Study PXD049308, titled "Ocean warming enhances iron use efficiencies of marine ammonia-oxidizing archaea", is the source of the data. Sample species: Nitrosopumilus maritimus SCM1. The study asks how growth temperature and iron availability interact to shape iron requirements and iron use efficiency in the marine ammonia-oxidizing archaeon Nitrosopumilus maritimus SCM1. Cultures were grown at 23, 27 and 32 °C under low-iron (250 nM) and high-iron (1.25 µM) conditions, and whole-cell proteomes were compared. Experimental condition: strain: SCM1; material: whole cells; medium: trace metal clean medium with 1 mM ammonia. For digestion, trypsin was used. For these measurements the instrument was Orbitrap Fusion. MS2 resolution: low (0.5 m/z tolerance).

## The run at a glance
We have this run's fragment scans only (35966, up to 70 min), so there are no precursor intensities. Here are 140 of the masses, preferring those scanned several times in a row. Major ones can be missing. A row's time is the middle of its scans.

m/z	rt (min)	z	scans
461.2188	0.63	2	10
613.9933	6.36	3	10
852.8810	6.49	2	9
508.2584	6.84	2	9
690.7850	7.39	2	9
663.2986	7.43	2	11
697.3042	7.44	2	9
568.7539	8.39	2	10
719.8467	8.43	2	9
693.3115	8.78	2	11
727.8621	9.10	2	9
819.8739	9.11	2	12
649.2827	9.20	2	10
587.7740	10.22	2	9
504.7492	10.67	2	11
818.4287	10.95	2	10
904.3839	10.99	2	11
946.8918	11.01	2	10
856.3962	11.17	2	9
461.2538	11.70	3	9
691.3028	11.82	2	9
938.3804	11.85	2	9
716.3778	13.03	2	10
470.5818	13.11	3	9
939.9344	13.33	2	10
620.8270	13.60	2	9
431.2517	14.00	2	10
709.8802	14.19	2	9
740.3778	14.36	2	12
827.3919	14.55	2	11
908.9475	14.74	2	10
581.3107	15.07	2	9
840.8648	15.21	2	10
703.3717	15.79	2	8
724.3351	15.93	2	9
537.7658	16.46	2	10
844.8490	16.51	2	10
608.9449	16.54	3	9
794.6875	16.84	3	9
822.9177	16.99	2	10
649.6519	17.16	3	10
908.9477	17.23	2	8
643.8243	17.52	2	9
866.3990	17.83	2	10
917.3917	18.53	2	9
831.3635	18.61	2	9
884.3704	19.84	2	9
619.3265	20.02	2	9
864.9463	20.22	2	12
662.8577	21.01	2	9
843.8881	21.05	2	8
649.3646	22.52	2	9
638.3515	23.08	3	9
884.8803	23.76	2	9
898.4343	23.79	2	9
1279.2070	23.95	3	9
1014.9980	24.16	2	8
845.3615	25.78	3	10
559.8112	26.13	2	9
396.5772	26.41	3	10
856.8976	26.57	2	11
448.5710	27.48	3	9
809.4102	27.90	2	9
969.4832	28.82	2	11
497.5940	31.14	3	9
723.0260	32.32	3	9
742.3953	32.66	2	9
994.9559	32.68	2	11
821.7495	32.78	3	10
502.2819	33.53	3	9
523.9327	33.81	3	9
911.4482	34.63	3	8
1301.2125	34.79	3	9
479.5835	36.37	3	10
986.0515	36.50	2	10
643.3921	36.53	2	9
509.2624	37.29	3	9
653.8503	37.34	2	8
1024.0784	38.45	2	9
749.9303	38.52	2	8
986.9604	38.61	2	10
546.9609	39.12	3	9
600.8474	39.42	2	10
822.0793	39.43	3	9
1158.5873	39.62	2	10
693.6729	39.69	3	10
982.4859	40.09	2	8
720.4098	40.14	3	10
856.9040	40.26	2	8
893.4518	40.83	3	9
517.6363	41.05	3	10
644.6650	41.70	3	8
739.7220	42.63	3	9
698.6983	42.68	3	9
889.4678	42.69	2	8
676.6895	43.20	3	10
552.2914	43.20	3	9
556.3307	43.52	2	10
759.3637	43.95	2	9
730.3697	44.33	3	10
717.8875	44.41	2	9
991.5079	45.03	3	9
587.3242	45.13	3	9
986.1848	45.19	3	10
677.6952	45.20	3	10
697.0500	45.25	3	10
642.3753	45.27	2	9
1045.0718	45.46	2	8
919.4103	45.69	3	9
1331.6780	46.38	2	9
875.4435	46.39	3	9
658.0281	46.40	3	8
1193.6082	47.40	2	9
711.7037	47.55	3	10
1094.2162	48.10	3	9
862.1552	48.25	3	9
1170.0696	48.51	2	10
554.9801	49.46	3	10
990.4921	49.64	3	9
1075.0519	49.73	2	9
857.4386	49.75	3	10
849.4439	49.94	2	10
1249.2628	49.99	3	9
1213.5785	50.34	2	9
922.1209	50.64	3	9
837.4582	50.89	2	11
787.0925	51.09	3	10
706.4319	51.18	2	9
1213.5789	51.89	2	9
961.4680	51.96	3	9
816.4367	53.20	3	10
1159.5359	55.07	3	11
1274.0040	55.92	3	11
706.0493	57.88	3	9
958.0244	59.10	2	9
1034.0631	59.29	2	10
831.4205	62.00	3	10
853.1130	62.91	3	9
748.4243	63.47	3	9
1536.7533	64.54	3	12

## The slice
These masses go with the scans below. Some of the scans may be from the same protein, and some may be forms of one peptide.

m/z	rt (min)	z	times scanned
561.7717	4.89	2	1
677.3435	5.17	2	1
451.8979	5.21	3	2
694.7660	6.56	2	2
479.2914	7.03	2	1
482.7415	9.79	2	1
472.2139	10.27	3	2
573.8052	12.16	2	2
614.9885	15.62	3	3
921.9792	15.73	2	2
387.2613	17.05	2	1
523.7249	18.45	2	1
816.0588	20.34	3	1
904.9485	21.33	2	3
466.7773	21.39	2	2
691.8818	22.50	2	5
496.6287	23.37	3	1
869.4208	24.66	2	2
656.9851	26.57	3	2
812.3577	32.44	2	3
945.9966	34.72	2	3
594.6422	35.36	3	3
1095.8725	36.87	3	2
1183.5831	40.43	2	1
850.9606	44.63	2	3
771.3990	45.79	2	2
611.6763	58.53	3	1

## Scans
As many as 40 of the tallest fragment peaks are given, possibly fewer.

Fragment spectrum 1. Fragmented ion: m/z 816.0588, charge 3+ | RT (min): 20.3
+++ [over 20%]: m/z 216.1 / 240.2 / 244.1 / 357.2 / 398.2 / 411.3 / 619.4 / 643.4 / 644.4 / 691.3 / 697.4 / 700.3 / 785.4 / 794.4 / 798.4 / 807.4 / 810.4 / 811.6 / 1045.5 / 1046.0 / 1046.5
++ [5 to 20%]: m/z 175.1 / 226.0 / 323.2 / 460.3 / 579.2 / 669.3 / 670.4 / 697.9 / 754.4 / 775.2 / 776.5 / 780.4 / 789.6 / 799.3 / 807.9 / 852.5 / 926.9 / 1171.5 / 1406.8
Ions assigned: y5 619.4, y12 1406.8, y18 2+ 1045.5, y18 3+ 697.4, b2 +NE 244.1, b3 +I 357.2, b6 +PDT 670.4, b2-H2O 226.0, a2 216.1, parent-H2O 3+ 810.4
Best match: NEIPDTEQLGPVNEKYPTC(+57.02)NK (90%)

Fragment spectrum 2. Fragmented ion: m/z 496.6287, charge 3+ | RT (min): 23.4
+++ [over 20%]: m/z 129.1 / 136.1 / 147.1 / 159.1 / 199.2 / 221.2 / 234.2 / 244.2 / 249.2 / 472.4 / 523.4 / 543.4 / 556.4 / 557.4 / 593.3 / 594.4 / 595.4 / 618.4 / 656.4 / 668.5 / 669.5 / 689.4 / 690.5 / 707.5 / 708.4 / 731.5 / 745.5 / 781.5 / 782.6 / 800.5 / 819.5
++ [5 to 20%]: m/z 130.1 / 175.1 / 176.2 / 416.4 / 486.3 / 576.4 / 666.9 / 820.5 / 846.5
Ions assigned: y1 +K 147.1, y2 +S 234.2, y5 +TST 523.4, y6 +A 594.4, y7 +I 707.5, b4 472.4, b6 +PV 668.5, b7 +I 781.5, y1-H2O 129.1, y6-H2O 576.4, y6 M+1 595.4, y7 M+1 708.4, b7 M+1 782.6
Best match: KTELPVIIATSTSK (99%)

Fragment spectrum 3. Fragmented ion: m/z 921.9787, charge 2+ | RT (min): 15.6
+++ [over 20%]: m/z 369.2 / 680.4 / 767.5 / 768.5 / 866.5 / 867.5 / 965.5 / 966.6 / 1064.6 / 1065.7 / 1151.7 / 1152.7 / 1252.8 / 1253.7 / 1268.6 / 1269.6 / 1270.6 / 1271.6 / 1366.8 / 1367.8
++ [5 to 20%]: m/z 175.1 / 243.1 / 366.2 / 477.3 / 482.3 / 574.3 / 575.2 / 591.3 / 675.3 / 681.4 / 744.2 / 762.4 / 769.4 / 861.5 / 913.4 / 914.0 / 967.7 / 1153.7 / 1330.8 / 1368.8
Ions assigned: y1 +R 175.1, y3 +GH 369.2, y4 +I 482.3, y6 +PT 680.4, y7 +S 767.5, y8 +V 866.5, y9 +V 965.5, y10 +V 1064.6, y11 +S 1151.7, y12 +T 1252.8, y13 +N 1366.8, b4 477.3, b5 +N 591.3, b5-NH3 574.3, b6-NH3 675.3, b7-NH3 762.4, b8-NH3 861.5, y6 M+1 681.4, y7 M+1 768.5, y8 M+1 867.5, y9 M+1 966.6, y10 M+1 1065.7, y11 M+1 1152.7, y12 M+1 1253.7, y13 M+1 1367.8
Best match: FSNQNTSVVVSPTIGHR (99%)

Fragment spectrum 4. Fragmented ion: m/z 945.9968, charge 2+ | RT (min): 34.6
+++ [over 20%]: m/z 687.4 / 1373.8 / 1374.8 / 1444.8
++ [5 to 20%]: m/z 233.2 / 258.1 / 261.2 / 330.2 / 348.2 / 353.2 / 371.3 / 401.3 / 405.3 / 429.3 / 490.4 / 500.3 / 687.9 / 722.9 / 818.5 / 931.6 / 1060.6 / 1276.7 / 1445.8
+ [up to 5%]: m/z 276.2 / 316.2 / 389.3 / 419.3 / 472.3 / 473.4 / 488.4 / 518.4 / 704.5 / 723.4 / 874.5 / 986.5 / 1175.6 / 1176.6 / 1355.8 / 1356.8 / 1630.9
Ions assigned: y2 +TR 276.2, y3 +I 389.3, y4 +V 488.4, y6 +TD 704.5, y7 +N 818.5, y8 +I 931.6, y9 +E 1060.6, y10 +D 1175.6, y11 +T 1276.7, y12 +P 1373.8, y13 +A 1444.8, y13 2+ 722.9, y15 +SV 1630.9, b2 +LF 261.2, b3 +S 348.2, b5 +VA 518.4, y2-H2O 258.1, y3-H2O 371.3, y12-H2O 1355.8, b3-H2O 330.2, b4-H2O 429.3, b5-H2O 500.3, a2 233.2, a4 419.3, a5 490.4, y6-NH3 or y12 2+ 687.4, y12-H2O M+1 1356.8, y12 M+1 1374.8, y13 M+1 1445.8
Best match: LFSVAPTDEINTDVITR (99%)

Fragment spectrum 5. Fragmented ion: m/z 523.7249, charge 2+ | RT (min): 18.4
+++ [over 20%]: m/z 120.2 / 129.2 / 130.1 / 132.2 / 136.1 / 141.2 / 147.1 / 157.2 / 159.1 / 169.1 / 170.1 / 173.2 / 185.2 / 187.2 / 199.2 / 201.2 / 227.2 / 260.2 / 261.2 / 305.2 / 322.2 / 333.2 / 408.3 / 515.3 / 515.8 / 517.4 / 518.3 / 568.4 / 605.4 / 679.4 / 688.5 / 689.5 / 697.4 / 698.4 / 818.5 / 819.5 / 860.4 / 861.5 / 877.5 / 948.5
Ions assigned: y1 +K 147.1, y2 +N 261.2, y3 +F 408.3, y4 +C(+57.02) 568.4, y5 +E 697.4, y6 +Y 860.4, y1-H2O 129.2, a2 322.2, imm(F) 120.2, imm(Y) 136.1, y5 M+1 698.4, y6 M+1 861.5
Best match: WYEC(+57.02)FNK (99%)

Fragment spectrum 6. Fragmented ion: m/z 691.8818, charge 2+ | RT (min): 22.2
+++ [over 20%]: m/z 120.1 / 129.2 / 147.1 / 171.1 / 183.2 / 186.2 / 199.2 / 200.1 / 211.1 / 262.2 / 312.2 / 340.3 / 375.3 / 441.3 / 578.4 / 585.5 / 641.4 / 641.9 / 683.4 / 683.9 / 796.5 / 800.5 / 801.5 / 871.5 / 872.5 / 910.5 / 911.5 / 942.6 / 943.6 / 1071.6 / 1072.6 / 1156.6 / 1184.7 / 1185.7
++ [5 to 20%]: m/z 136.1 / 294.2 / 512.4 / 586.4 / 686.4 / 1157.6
Ions assigned: y1 +K 147.1, y2 +D 262.2, y3 +L 375.3, y5 +PI 585.5, y6 +T 686.4, y7 +N 800.5, y8 +A 871.5, y9 +A 942.6, y10 +E 1071.6, y11 +L 1184.7, y12 2+ +P 641.4, b2 +TP 199.2, b3 +L 312.2, b4 +E 441.3, b5 +A 512.4, y1-H2O 129.2, b3-H2O 294.2, a2 171.1, y5 M+1 586.4, y7 M+1 801.5, y8 M+1 872.5, y9 M+1 943.6, y10 M+1 1072.6, y11 M+1 1185.7
Best match: TPLEAANTPILDK (99%)

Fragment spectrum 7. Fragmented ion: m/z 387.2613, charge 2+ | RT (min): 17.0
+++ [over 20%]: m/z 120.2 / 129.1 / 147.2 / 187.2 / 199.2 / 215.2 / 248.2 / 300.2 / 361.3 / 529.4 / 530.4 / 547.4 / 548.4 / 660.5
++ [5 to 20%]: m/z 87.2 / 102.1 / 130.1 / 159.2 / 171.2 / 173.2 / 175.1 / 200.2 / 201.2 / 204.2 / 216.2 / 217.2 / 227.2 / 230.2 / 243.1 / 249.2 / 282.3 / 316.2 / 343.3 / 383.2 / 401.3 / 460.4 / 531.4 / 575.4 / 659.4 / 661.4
Ions assigned: y1 +K 147.2, y2 +T 248.2, y3 +L 361.3, y4 +V 460.4, y5 +S 547.4, y6 +I 660.5, b2 +II 227.2, y1-H2O 129.1, y2-H2O 230.2, y3-H2O 343.3, y5-H2O 529.4, a2 199.2, y5 M+1 548.4, y6 M+1 661.4
Best match: IISVLTK (99%)

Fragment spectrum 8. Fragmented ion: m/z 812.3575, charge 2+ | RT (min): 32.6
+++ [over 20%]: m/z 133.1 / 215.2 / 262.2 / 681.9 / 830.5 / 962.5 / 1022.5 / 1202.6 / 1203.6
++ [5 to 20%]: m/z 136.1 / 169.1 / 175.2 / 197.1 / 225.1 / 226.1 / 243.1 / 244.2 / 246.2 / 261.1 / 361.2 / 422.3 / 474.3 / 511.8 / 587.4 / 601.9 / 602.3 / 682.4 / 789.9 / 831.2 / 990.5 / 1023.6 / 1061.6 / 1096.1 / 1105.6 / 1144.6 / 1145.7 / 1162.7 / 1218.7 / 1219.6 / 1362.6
Ions assigned: y1 +R 175.2, y2 +W 361.2, y3 +I 474.3, y4 +L 587.4, y7 +GAD 830.5, y8 +C(+57.02) 990.5, y9 +D 1105.6, y10 +P 1202.6, y10 2+ 601.9, y11 +C(+57.02) 1362.6, y11 2+ 681.9, b2 +FN 262.2, b3 +C(+57.02) 422.3, b2-H2O 244.2, y10 M+1 1203.6
Best match: FNC(+57.02)PDC(+57.02)GADLIWR (99%)

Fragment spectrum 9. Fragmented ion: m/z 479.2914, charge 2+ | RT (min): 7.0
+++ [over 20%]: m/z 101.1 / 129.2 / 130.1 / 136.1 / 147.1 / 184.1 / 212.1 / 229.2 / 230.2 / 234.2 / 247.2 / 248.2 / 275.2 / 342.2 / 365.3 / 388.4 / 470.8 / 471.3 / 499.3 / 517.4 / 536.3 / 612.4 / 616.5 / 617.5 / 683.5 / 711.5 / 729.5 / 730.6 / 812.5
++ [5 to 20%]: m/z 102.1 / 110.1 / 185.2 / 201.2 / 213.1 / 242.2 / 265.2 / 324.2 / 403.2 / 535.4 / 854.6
Ions assigned: y1 +K 147.1, y2 +K 275.2, y3 +I 388.4, y4 +E 517.4, y5 +V 616.5, y6 +I 729.5, y6 2+ 365.3, b2 +NN 229.2, b3 +I 342.2, b6 +VEI 683.5, y1-H2O 129.2, b2-NH3 212.1, b3-H2O 324.2, a2 201.2, y5 M+1 617.5, y6 M+1 730.6
Best match: NNIVEIKK (99%)

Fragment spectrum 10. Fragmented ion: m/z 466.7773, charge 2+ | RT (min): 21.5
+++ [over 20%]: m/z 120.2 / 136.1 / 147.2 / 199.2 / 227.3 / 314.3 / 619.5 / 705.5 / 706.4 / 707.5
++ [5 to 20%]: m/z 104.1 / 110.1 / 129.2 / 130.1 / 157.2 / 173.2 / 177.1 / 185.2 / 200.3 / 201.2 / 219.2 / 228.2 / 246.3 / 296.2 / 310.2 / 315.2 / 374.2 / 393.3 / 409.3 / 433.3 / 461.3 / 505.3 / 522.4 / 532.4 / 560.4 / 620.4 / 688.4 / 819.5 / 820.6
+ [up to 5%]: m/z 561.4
Ions assigned: y1 +K 147.2, y2 +V 246.3, y3 +F 393.3, y5 +PE 619.5, y5 2+ 310.2, y6 +S 706.4, y7 +I 819.5, b2 +II 227.3, b3 +S 314.3, y1-H2O 129.2, y4-NH3 505.3, y6-H2O 688.4, b3-H2O 296.2, a2 199.2, imm(F) 120.2, y5 M+1 620.4, y6 M+1 707.5, y7 M+1 820.6
Best match: IISPEFVK (99%)

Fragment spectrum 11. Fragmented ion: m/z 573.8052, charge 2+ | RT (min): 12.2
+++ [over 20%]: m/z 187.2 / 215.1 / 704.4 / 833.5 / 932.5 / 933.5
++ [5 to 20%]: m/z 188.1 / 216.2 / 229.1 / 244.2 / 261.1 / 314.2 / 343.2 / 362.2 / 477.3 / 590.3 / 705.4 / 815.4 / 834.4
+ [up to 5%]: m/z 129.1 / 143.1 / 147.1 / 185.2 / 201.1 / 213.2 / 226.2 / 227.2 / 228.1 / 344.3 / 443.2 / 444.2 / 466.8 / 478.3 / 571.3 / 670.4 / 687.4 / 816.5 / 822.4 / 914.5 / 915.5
Ions assigned: y1 +K 147.1, y2 +N 261.1, y3 +T 362.2, y4 +D 477.3, y5 +I 590.3, y6 +N 704.4, y7 +E 833.5, y8 +V 932.5, b2 +TL 215.1, b3 +V 314.2, b4 +E 443.2, b6 +NI 670.4, y1-H2O 129.1, y2-NH3 244.2, y6-NH3 687.4, y7-H2O 815.4, y8-H2O 914.5, y8-NH3 915.5, a2 187.2, y4 M+1 478.3, y6 M+1 705.4, y7 M+1 834.4, y8 M+1 933.5
Best match: TLVENIDTNK (99%)

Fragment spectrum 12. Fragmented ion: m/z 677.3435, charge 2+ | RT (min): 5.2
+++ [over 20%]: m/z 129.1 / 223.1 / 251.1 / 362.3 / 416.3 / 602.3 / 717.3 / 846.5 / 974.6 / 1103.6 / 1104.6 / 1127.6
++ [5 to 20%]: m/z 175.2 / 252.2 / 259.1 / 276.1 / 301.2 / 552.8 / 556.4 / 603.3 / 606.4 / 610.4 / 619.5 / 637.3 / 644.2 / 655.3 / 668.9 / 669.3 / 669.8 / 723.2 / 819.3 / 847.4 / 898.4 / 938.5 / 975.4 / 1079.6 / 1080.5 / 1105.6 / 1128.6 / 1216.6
Ions assigned: y1 +R 175.2, y4 +GIA 416.3, y6 +AD 602.3, y7 +D 717.3, y8 +E 846.5, y9 +K 974.6, y10 +E 1103.6, y11 +I 1216.6, b2 +HI 251.1, b5 +EKE 637.3, b8 +DAD 938.5, b3-H2O 362.3, b5-H2O 619.5, a2 223.1, a10 1080.5, y6 M+1 603.3, y8 M+1 847.4, y9 M+1 975.4, y10 M+1 1104.6
Best match: HIEKEDADGIAR (99%)

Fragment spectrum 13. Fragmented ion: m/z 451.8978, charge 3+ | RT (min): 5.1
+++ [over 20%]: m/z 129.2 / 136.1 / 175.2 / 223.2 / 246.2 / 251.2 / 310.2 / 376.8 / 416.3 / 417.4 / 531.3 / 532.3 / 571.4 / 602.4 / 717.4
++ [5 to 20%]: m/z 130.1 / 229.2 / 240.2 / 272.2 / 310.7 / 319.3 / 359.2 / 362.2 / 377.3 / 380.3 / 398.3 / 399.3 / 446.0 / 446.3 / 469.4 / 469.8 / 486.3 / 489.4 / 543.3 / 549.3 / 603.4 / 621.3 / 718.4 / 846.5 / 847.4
Same neutral mass as scan 12, at another charge and at about the same time. Shared peaks include that scan's b2, y1, y4, y6, y7 and y8.
Ions assigned: y1 +R 175.2, y2 +A 246.2, y3 +I 359.2, y4 +G 416.3, y5 +D 531.3, y6 +A 602.4, y7 +D 717.4, y8 +E 846.5, b2 +HI 251.2, b3 +E 380.3, b5 2+ +KE 319.3, b6 2+ +D 376.8, b8 2+ +AD 469.8, y2-NH3 229.2, y4-H2O 398.3, b3-H2O 362.2, b9-H2O 2+ 489.4, a2 223.2, parent-H2O 3+ 446.3, y4 M+1 417.4, y5 M+1 532.3, y6 M+1 603.4, y7 M+1 718.4, y8 M+1 847.4
Best match: HIEKEDADGIAR (99%)

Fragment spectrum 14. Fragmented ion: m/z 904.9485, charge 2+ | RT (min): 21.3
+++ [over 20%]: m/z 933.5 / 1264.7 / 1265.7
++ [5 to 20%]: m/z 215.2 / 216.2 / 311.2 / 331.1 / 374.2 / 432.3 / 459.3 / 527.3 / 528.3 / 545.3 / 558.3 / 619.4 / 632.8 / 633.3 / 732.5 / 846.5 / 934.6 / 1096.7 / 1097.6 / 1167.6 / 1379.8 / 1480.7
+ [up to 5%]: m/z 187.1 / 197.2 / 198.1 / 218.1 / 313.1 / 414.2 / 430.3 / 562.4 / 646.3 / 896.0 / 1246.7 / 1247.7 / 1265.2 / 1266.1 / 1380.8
Ions assigned: y2 +AK 218.1, y4 +GV 374.2, y6 +GM 562.4, y7 +G 619.4, y8 +I 732.5, y9 +N 846.5, y10 +S 933.5, y11 +Y 1096.7, y12 +A 1167.6, y13 +P 1264.7, y13 2+ 632.8, y14 +D 1379.8, y15 +T 1480.7, b2 +IT 215.2, b4 +NT 430.3, b5 +D 545.3, y13-H2O 1246.7, b2-H2O 197.2, b3-H2O 311.2, b5-H2O 527.3, a2 187.1, parent-H2O 2+ 896.0, y10 M+1 934.6, y11 M+1 1097.6, y14 M+1 1380.8
Best match: ITNTDPAYSNIGGMGVAK (99%)

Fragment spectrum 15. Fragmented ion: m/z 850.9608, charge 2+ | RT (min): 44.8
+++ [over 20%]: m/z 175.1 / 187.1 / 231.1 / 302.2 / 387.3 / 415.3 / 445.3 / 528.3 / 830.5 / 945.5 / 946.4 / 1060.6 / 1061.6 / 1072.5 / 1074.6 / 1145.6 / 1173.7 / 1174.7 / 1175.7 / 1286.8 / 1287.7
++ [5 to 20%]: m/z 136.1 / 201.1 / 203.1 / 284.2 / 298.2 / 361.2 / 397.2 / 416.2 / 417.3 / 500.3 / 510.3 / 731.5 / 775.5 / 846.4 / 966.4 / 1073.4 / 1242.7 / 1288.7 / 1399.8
Ions assigned: y1 +R 175.1, y3 +LE 417.3, y7 830.5, y8 +D 945.5, y9 +D 1060.6, y10 +L 1173.7, y11 +L 1286.8, y12 +I 1399.8, b2 +TE 231.1, b3 +A 302.2, b4 +I 415.3, b5 +L 528.3, b3-H2O 284.2, b4-H2O 397.2, b5-H2O 510.3, a2 203.1, a4 387.3, a5 500.3, y8 M+1 946.4, y9 M+1 1061.6, y10 M+1 1174.7, y11 M+1 1287.7
Best match: TEAILLDDSLNVLER (99%)

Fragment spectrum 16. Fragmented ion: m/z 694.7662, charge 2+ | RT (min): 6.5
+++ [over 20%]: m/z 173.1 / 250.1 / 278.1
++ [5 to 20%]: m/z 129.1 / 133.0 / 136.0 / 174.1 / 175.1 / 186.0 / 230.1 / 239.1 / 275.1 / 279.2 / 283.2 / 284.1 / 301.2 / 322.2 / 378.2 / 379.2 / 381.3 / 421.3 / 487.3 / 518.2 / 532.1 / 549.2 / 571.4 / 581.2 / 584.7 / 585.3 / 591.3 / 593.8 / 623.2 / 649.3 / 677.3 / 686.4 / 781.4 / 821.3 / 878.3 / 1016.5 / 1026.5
Ions assigned: y2 +GP 173.1, y3 +Q 301.2, b2 +NY 278.1, b3 +T 379.2, y3-H2O 283.2, a2 250.1, imm(Y) 136.0
Best match: NYTC(+57.02)SSC(+57.02)NTQGP (90%)

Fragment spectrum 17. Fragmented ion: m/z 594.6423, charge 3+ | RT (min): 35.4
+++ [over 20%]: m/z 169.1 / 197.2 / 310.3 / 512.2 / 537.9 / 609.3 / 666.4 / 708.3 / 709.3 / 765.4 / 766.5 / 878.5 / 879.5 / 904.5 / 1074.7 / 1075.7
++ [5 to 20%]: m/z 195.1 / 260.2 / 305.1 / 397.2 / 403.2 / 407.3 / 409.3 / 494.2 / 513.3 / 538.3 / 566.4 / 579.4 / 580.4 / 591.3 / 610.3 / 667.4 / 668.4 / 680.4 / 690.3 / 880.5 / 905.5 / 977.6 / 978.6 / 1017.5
Ions assigned: y2 +IK 260.2, y3 +F 407.3, y5 +GD 579.4, y6 +S 666.4, y7 +V 765.4, y8 +L 878.5, y9 +V 977.6, y10 +P 1074.7, y10 2+ 537.9, b2 +GH 195.1, b4 +SD 397.2, b5 +D 512.2, b6 +P 609.3, b6 2+ 305.1, b7 +V 708.3, b8 2+ +P 403.2, b9 +V 904.5, b10 +L 1017.5, b5-H2O 494.2, b6-H2O 591.3, b7-H2O 690.3, a7 680.4, b5 M+1 513.3, y5 M+1 580.4, b6 M+1 610.3, y6 M+1 667.4, b7 M+1 709.3, y7 M+1 766.5, y8 M+1 879.5, b9 M+1 905.5, y9 M+1 978.6, y10 M+1 1075.7
Best match: GHSDDPVPVLVSGDFIK (99%)

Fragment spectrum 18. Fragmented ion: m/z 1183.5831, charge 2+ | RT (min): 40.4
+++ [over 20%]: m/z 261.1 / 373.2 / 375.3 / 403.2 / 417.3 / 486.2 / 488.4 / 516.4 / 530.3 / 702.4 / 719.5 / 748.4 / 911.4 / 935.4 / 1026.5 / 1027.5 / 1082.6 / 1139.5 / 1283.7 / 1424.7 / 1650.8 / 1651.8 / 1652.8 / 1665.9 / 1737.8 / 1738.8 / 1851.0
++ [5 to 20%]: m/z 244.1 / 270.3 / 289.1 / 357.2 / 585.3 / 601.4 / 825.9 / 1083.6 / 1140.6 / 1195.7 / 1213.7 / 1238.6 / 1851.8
Ions assigned: y2 +NR 289.1, y6 748.4, y7 +Y 911.4, y8 +D 1026.5, y9 +I 1139.5, y10 +V 1238.6, y12 +GE 1424.7, y14 +PE 1650.8, y14 2+ 825.9, y15 +S 1737.8, y16 +L 1851.0, b2 +IF 261.1, b4 +VG 417.3, b5 +V 516.4, a5 488.4, a6 601.4, y8 M+1 1027.5, y9 M+1 1140.6, y14 M+1 1651.8, y15 M+1 1738.8, y16 M+1 1851.8
Best match: IFVGVLSPEGEVIDYTNEDNR (99%)

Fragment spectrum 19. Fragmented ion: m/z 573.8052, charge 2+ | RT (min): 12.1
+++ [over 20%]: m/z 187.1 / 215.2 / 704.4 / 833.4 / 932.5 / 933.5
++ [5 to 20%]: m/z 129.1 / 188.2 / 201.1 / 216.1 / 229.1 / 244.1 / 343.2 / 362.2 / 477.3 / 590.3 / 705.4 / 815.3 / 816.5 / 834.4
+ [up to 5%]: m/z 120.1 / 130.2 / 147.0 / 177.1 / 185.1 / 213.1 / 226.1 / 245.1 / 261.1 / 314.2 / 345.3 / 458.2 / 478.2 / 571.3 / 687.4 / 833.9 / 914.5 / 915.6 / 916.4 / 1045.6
Same precursor as scan 11 and at about the same time. The peaks in common include scan 11's y1, y2, y3, y4, y5, y6, y7 and y8.
Ions assigned: y1 +K 147.0, y2 +N 261.1, y3 +T 362.2, y4 +D 477.3, y5 +I 590.3, y6 +N 704.4, y7 +E 833.4, y8 +V 932.5, y9 +L 1045.6, b2 +TL 215.2, b3 +V 314.2, y1-H2O 129.1, y2-NH3 244.1, y3-NH3 345.3, y6-NH3 687.4, y7-H2O 815.3, y8-H2O 914.5, y8-NH3 915.6, a2 187.1, y4 M+1 478.2, y6 M+1 705.4, y7-H2O M+1 816.5, y8 M+1 933.5
Best match: TLVENIDTNK (99%)

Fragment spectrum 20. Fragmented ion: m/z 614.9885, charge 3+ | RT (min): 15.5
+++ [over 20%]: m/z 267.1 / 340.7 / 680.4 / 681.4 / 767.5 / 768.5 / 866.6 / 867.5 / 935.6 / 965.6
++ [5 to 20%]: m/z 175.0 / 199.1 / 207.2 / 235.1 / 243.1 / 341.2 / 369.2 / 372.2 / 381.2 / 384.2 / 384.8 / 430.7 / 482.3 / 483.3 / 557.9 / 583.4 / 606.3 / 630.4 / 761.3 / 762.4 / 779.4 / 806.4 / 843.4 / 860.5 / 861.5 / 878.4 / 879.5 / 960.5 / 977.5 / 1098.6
The same neutral mass as scan 3, at another charge and at about the same time. Recurring here: scan 3's y3, y4, y6, y7, y8 and y9.
Ions assigned: y3 +GHR 369.2, y4 +I 482.3, y5 +T 583.4, y6 +P 680.4, y6 2+ 340.7, y7 +S 767.5, y7 2+ 384.2, y8 +V 866.6, y9 +V 965.6, b2 +FS 235.1, b7 779.4, b8 +V 878.4, b9 +V 977.5, b7-H2O 761.3, b8-H2O 860.5, b8-H2O 2+ 430.7, b9-NH3 960.5, a2 207.2, y1 or b3 2+ 175.0, y7 M+1 768.5, y8 M+1 867.5, b8 M+1 879.5
Best match: FSNQNTSVVVSPTIGHR (99%)

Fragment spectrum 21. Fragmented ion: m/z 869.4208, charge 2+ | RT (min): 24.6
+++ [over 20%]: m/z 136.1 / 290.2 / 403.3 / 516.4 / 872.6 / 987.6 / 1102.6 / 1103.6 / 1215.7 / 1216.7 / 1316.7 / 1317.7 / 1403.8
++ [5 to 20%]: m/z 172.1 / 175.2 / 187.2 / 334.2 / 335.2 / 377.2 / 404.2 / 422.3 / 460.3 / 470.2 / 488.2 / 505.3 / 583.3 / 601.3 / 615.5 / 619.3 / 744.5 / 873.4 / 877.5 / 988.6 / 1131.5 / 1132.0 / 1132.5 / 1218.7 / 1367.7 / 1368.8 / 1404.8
Ions assigned: y1 +R 175.2, y2 +D 290.2, y3 +I 403.3, y4 +I 516.4, y5 +V 615.5, y6 +E 744.5, y7 +Q 872.6, y8 +D 987.6, y9 +D 1102.6, y10 +L 1215.7, y11 +T 1316.7, y12 +S 1403.8, b2 +GN 172.1, b3 +Y 335.2, b4 +S 422.3, b5-H2O 505.3, b6-NH3 619.3, imm(Y) 136.1, y7 M+1 873.4, y8 M+1 988.6, y9 M+1 1103.6, y10 M+1 1216.7, y11 M+1 1317.7, y12 M+1 1404.8
Best match: GNYSTLDDQEVIIDR (99%)

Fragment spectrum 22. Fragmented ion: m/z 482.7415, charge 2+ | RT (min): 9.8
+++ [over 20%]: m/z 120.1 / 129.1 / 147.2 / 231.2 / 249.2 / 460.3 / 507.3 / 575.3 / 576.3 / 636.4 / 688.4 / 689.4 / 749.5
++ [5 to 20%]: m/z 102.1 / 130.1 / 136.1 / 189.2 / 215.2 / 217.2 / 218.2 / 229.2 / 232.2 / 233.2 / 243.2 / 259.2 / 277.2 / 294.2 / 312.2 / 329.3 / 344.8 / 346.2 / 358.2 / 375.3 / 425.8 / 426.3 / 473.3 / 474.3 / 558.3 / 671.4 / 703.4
Ions assigned: y1 +K 147.2, y2 +A 218.2, y3 +Q 346.2, y4 +N 460.3, y5 +D 575.3, y6 +L 688.4, y6 2+ 344.8, b2 +EF 277.2, y1-H2O 129.1, y3-NH3 329.3, y5-NH3 558.3, y6-NH3 671.4, b2-H2O 259.2, a1 102.1, a2 249.2, imm(F) 120.1, y5 M+1 576.3, y6 M+1 689.4
Best match: EFLDNQAK (99%)

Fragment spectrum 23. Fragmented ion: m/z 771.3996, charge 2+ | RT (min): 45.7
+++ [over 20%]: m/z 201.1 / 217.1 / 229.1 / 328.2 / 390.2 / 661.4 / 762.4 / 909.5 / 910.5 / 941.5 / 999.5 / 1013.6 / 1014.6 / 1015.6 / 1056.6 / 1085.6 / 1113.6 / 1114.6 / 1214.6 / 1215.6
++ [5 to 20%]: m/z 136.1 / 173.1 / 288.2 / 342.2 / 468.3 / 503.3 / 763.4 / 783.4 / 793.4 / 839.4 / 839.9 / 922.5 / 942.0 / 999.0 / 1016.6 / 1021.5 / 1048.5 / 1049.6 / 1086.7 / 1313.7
Ions assigned: y3 +NEK 390.2, y4 +I 503.3, y6 +SA 661.4, y8 +FT 909.5, y9 +F 1056.6, y10 +G 1113.6, y11 +T 1214.6, y12 +V 1313.7, b2 +DI 229.1, b3 +V 328.2, b5-H2O 468.3, b10-H2O 1021.5, a2 201.1, y8 M+1 910.5, y10 M+1 1114.6, y11 M+1 1215.6
Best match: DIVTGFFTSAINEK (99%)

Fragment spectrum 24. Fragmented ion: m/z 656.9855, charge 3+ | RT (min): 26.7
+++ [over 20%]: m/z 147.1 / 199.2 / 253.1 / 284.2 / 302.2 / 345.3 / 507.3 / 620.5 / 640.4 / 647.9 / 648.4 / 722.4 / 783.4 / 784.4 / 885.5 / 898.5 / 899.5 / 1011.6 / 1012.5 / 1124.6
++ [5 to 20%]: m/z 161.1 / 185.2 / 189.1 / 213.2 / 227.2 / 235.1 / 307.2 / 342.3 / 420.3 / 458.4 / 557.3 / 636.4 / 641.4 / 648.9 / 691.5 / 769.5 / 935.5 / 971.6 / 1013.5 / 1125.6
Ions assigned: y1 +K 147.1, y2 +C(+57.02) 307.2, y3 +I 420.3, y4 +S 507.3, y5 +I 620.5, y6 +A 691.5, y16 2+ 898.5, b8-H2O 783.4
Best match: ATANTVNEFSDQAISIC(+57.02)K (90%)

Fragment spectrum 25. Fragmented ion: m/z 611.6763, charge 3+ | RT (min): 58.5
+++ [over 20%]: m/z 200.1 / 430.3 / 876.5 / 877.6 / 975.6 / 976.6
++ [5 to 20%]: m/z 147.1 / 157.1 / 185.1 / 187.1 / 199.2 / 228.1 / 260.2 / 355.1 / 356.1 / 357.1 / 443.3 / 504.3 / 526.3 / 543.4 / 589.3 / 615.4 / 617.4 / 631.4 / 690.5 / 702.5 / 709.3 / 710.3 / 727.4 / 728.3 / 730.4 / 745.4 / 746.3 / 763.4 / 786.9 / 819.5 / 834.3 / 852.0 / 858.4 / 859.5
Ions assigned: y1 +K 147.1, y2 +I 260.2, y3 2+ +I 187.1, y4 +G 430.3, y5 +L 543.4, y6 +F 690.5, y7 +E 819.5, y8 +G 876.5, y9 +V 975.6, b2 +NI 228.1, b3 +Q 356.1, b4 +S 443.3, b6 +TS 631.4, b7 +N 745.4, b8 +I 858.4, b13 2+ 702.5, b7-H2O 727.4, a2 200.1, b5-H2O or y5-NH3 526.3, b8 M+1 859.5, y8 M+1 877.6, y9 M+1 976.6
Best match: NIQSTSNIVGEFLGIIK (99%)

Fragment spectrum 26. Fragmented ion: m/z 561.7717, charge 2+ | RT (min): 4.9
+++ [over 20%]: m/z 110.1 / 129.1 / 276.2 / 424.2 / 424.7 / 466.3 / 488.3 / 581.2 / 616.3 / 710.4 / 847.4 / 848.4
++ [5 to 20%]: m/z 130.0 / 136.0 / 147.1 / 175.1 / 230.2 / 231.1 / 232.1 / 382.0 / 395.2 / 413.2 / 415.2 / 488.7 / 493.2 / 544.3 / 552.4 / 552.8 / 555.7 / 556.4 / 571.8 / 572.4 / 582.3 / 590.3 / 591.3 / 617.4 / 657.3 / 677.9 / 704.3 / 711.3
Ions assigned: y1 +R 175.1, y2 +G 232.1, y4 +YA 466.3, y5 +D 581.2, y6 +E 710.4, y7 +H 847.4, y7 2+ 424.2, y8 2+ +K 488.3, b2 +FK 276.2, b3 +H 413.2, b5 +ED 657.3, y7-H2O 2+ 415.2, b3-H2O 395.2, parent-H2O 2+ 552.8, imm(H) 110.1, imm(Y) 136.0, y5 M+1 582.3, y6 M+1 711.3, y7 M+1 848.4
Best match: FKHEDYAGR (99%)

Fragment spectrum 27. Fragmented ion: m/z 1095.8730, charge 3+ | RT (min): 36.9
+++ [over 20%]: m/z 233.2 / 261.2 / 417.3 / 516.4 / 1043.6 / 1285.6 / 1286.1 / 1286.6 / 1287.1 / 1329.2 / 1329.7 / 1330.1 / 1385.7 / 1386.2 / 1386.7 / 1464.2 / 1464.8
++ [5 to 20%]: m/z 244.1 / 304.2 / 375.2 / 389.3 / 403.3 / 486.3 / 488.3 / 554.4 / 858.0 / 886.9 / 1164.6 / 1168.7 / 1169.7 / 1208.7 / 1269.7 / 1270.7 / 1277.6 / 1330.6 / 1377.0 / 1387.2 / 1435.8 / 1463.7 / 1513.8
Relative to scan 18, this peptide measures about 919.45 Da heavier. Recurring here: scan 18's b2, b4 and b5. Shifted by that mass, divided by the ion's charge: scan 18's y2 to 1208.7 (y11 here), y14 2+ to 1285.6 (y23 2+ here).
Ions assigned: y3 +PGA 244.1, y11 1208.7, y23 2+ 1285.6, y24 2+ +S 1329.2, y25 2+ +L 1385.7, y27 2+ +GV 1463.7, b2 +IF 261.2, b4 +VG 417.3, b5 +V 516.4, a2 233.2, a4 389.3, a5 488.3
Best match: IFVGVLSPEGEVIDYTNEDNRKPDEPQPGA (90%)

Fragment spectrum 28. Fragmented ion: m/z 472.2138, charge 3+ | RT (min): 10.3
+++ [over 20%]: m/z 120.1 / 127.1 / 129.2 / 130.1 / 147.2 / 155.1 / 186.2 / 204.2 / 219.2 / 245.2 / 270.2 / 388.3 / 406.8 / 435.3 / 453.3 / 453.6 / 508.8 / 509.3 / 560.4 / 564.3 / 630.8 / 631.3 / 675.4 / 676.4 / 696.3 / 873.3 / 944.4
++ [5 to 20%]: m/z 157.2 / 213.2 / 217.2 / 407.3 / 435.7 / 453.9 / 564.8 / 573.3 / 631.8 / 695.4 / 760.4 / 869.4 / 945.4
Ions assigned: y1 +K 147.2, y2 +G 204.2, y4 +AI 388.3, y6 +GD 560.4, y7 +D 675.4, y8 2+ +H 406.8, y9 +G 869.4, y9 2+ 435.3, y10 2+ +F 508.8, y11 2+ +E 573.3, y12 2+ +D 630.8, y13 3+ +P 453.6, b2 +GP 155.1, b3 +D 270.2, y1-H2O 129.2, y2-H2O 186.2, y11-H2O 2+ 564.3, a2 127.1, imm(F) 120.1, y7 M+1 676.4
Best match: GPDEFGHDGDAIGK (99%)

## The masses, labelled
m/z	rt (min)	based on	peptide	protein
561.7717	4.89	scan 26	FKHEDYAGR	Phosphoglycerate mutase (A9A220)
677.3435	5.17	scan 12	HIEKEDADGIAR	Phosphoglycerate mutase (A9A220)
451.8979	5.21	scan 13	HIEKEDADGIAR	Phosphoglycerate mutase (A9A220)
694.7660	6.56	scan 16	NYTC(+57.02)SSC(+57.02)NTQGP	Small zinc finger protein HVO-2753-like zinc-binding pocket domain-containing protein (A9A5W2)
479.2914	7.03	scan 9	NNIVEIKK	Sugar nucleotidyltransferase-like protein (A9A1T4)
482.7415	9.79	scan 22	EFLDNQAK	Acylneuraminate cytidylyltransferase (A9A1S8)
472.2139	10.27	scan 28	GPDEFGHDGDAIGK	Phosphoglycerate mutase (A9A220)
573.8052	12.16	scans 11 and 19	TLVENIDTNK	Phosphoglycerate mutase (A9A220)
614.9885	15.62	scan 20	FSNQNTSVVVSPTIGHR	Phosphoglycerate mutase (A9A220)
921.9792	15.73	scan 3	FSNQNTSVVVSPTIGHR	Phosphoglycerate mutase (A9A220)
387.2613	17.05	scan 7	IISVLTK	phosphoribosylglycinamide formyltransferase 1 (A9A4N2)
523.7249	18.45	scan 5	WYEC(+57.02)FNK	Acylneuraminate cytidylyltransferase (A9A1S8)
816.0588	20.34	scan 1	NEIPDTEQLGPVNEKYPTC(+57.02)NK	Fe(2+)-trafficking protein (A9A3Q6)
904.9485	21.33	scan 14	ITNTDPAYSNIGGMGVAK	Phosphoglycerate mutase (A9A220)
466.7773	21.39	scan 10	IISPEFVK	phosphoribosylglycinamide formyltransferase 1 (A9A4N2)
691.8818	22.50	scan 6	TPLEAANTPILDK	Phosphoglycerate mutase (A9A220)
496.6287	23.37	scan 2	KTELPVIIATSTSK	Acylneuraminate cytidylyltransferase (A9A1S8)
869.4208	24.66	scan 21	GNYSTLDDQEVIIDR	Phosphoglycerate mutase (A9A220)
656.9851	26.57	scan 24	ATANTVNEFSDQAISIC(+57.02)K	Phosphoglycerate mutase (A9A220)
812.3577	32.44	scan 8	FNC(+57.02)PDC(+57.02)GADLIWR	Small zinc finger protein HVO-2753-like zinc-binding pocket domain-containing protein (A9A5W2)
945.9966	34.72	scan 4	LFSVAPTDEINTDVITR	Acylneuraminate cytidylyltransferase (A9A1S8)
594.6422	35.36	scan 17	GHSDDPVPVLVSGDFIK	Phosphoglycerate mutase (A9A220)
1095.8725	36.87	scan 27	IFVGVLSPEGEVIDYTNEDNRKPDEPQPGA	Fe(2+)-trafficking protein (A9A3Q6)
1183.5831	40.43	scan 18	IFVGVLSPEGEVIDYTNEDNR	Fe(2+)-trafficking protein (A9A3Q6)
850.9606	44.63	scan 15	TEAILLDDSLNVLER	ROK family protein (A9A5Z4)
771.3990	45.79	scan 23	DIVTGFFTSAINEK	Acylneuraminate cytidylyltransferase (A9A1S8)
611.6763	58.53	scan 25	NIQSTSNIVGEFLGIIK	Sugar nucleotidyltransferase-like protein (A9A1T4)

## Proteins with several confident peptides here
- Scans 1, 18 and 27: 3 peptides of Fe(2+)-trafficking protein (Nmar_1422, A9A3Q6). These scans cover residues 10-30 and 65-94 of its 94 residues.
- Scans 2, 4, 5, 22 and 23: 5 peptides of Acylneuraminate cytidylyltransferase (Nmar_0149, A9A1S8). These scans cover residues 40-53, 81-87, 128-141, 146-162 and 234-241 of its 247 residues.
- Scans 3, 6, 11, 12, 13, 14, 17, 19, 20, 21, 24, 26 and 28: 10 peptides of Phosphoglycerate mutase (Nmar_0537, A9A220). These scans cover residues 28-40, 73-81, 102-116, 121-132, 140-156, 172-189, 211-228, 322-335, 349-358 and 375-391 of its 428 residues.
- Scans 7 and 10: 2 peptides of phosphoribosylglycinamide formyltransferase 1 (Nmar_1114, A9A4N2). These scans cover residues 59-65 and 83-90 of its 191 residues.
- Scans 8 and 16: 2 peptides of Small zinc finger protein HVO-2753-like zinc-binding pocket domain-containing protein (Nmar_1221, A9A5W2). These scans cover residues 9-21 and 31-42 of its 42 residues.
- Scans 9 and 25: 2 peptides of Sugar nucleotidyltransferase-like protein (Nmar_0157, A9A1T4). These scans cover residues 148-172 of its 247 residues.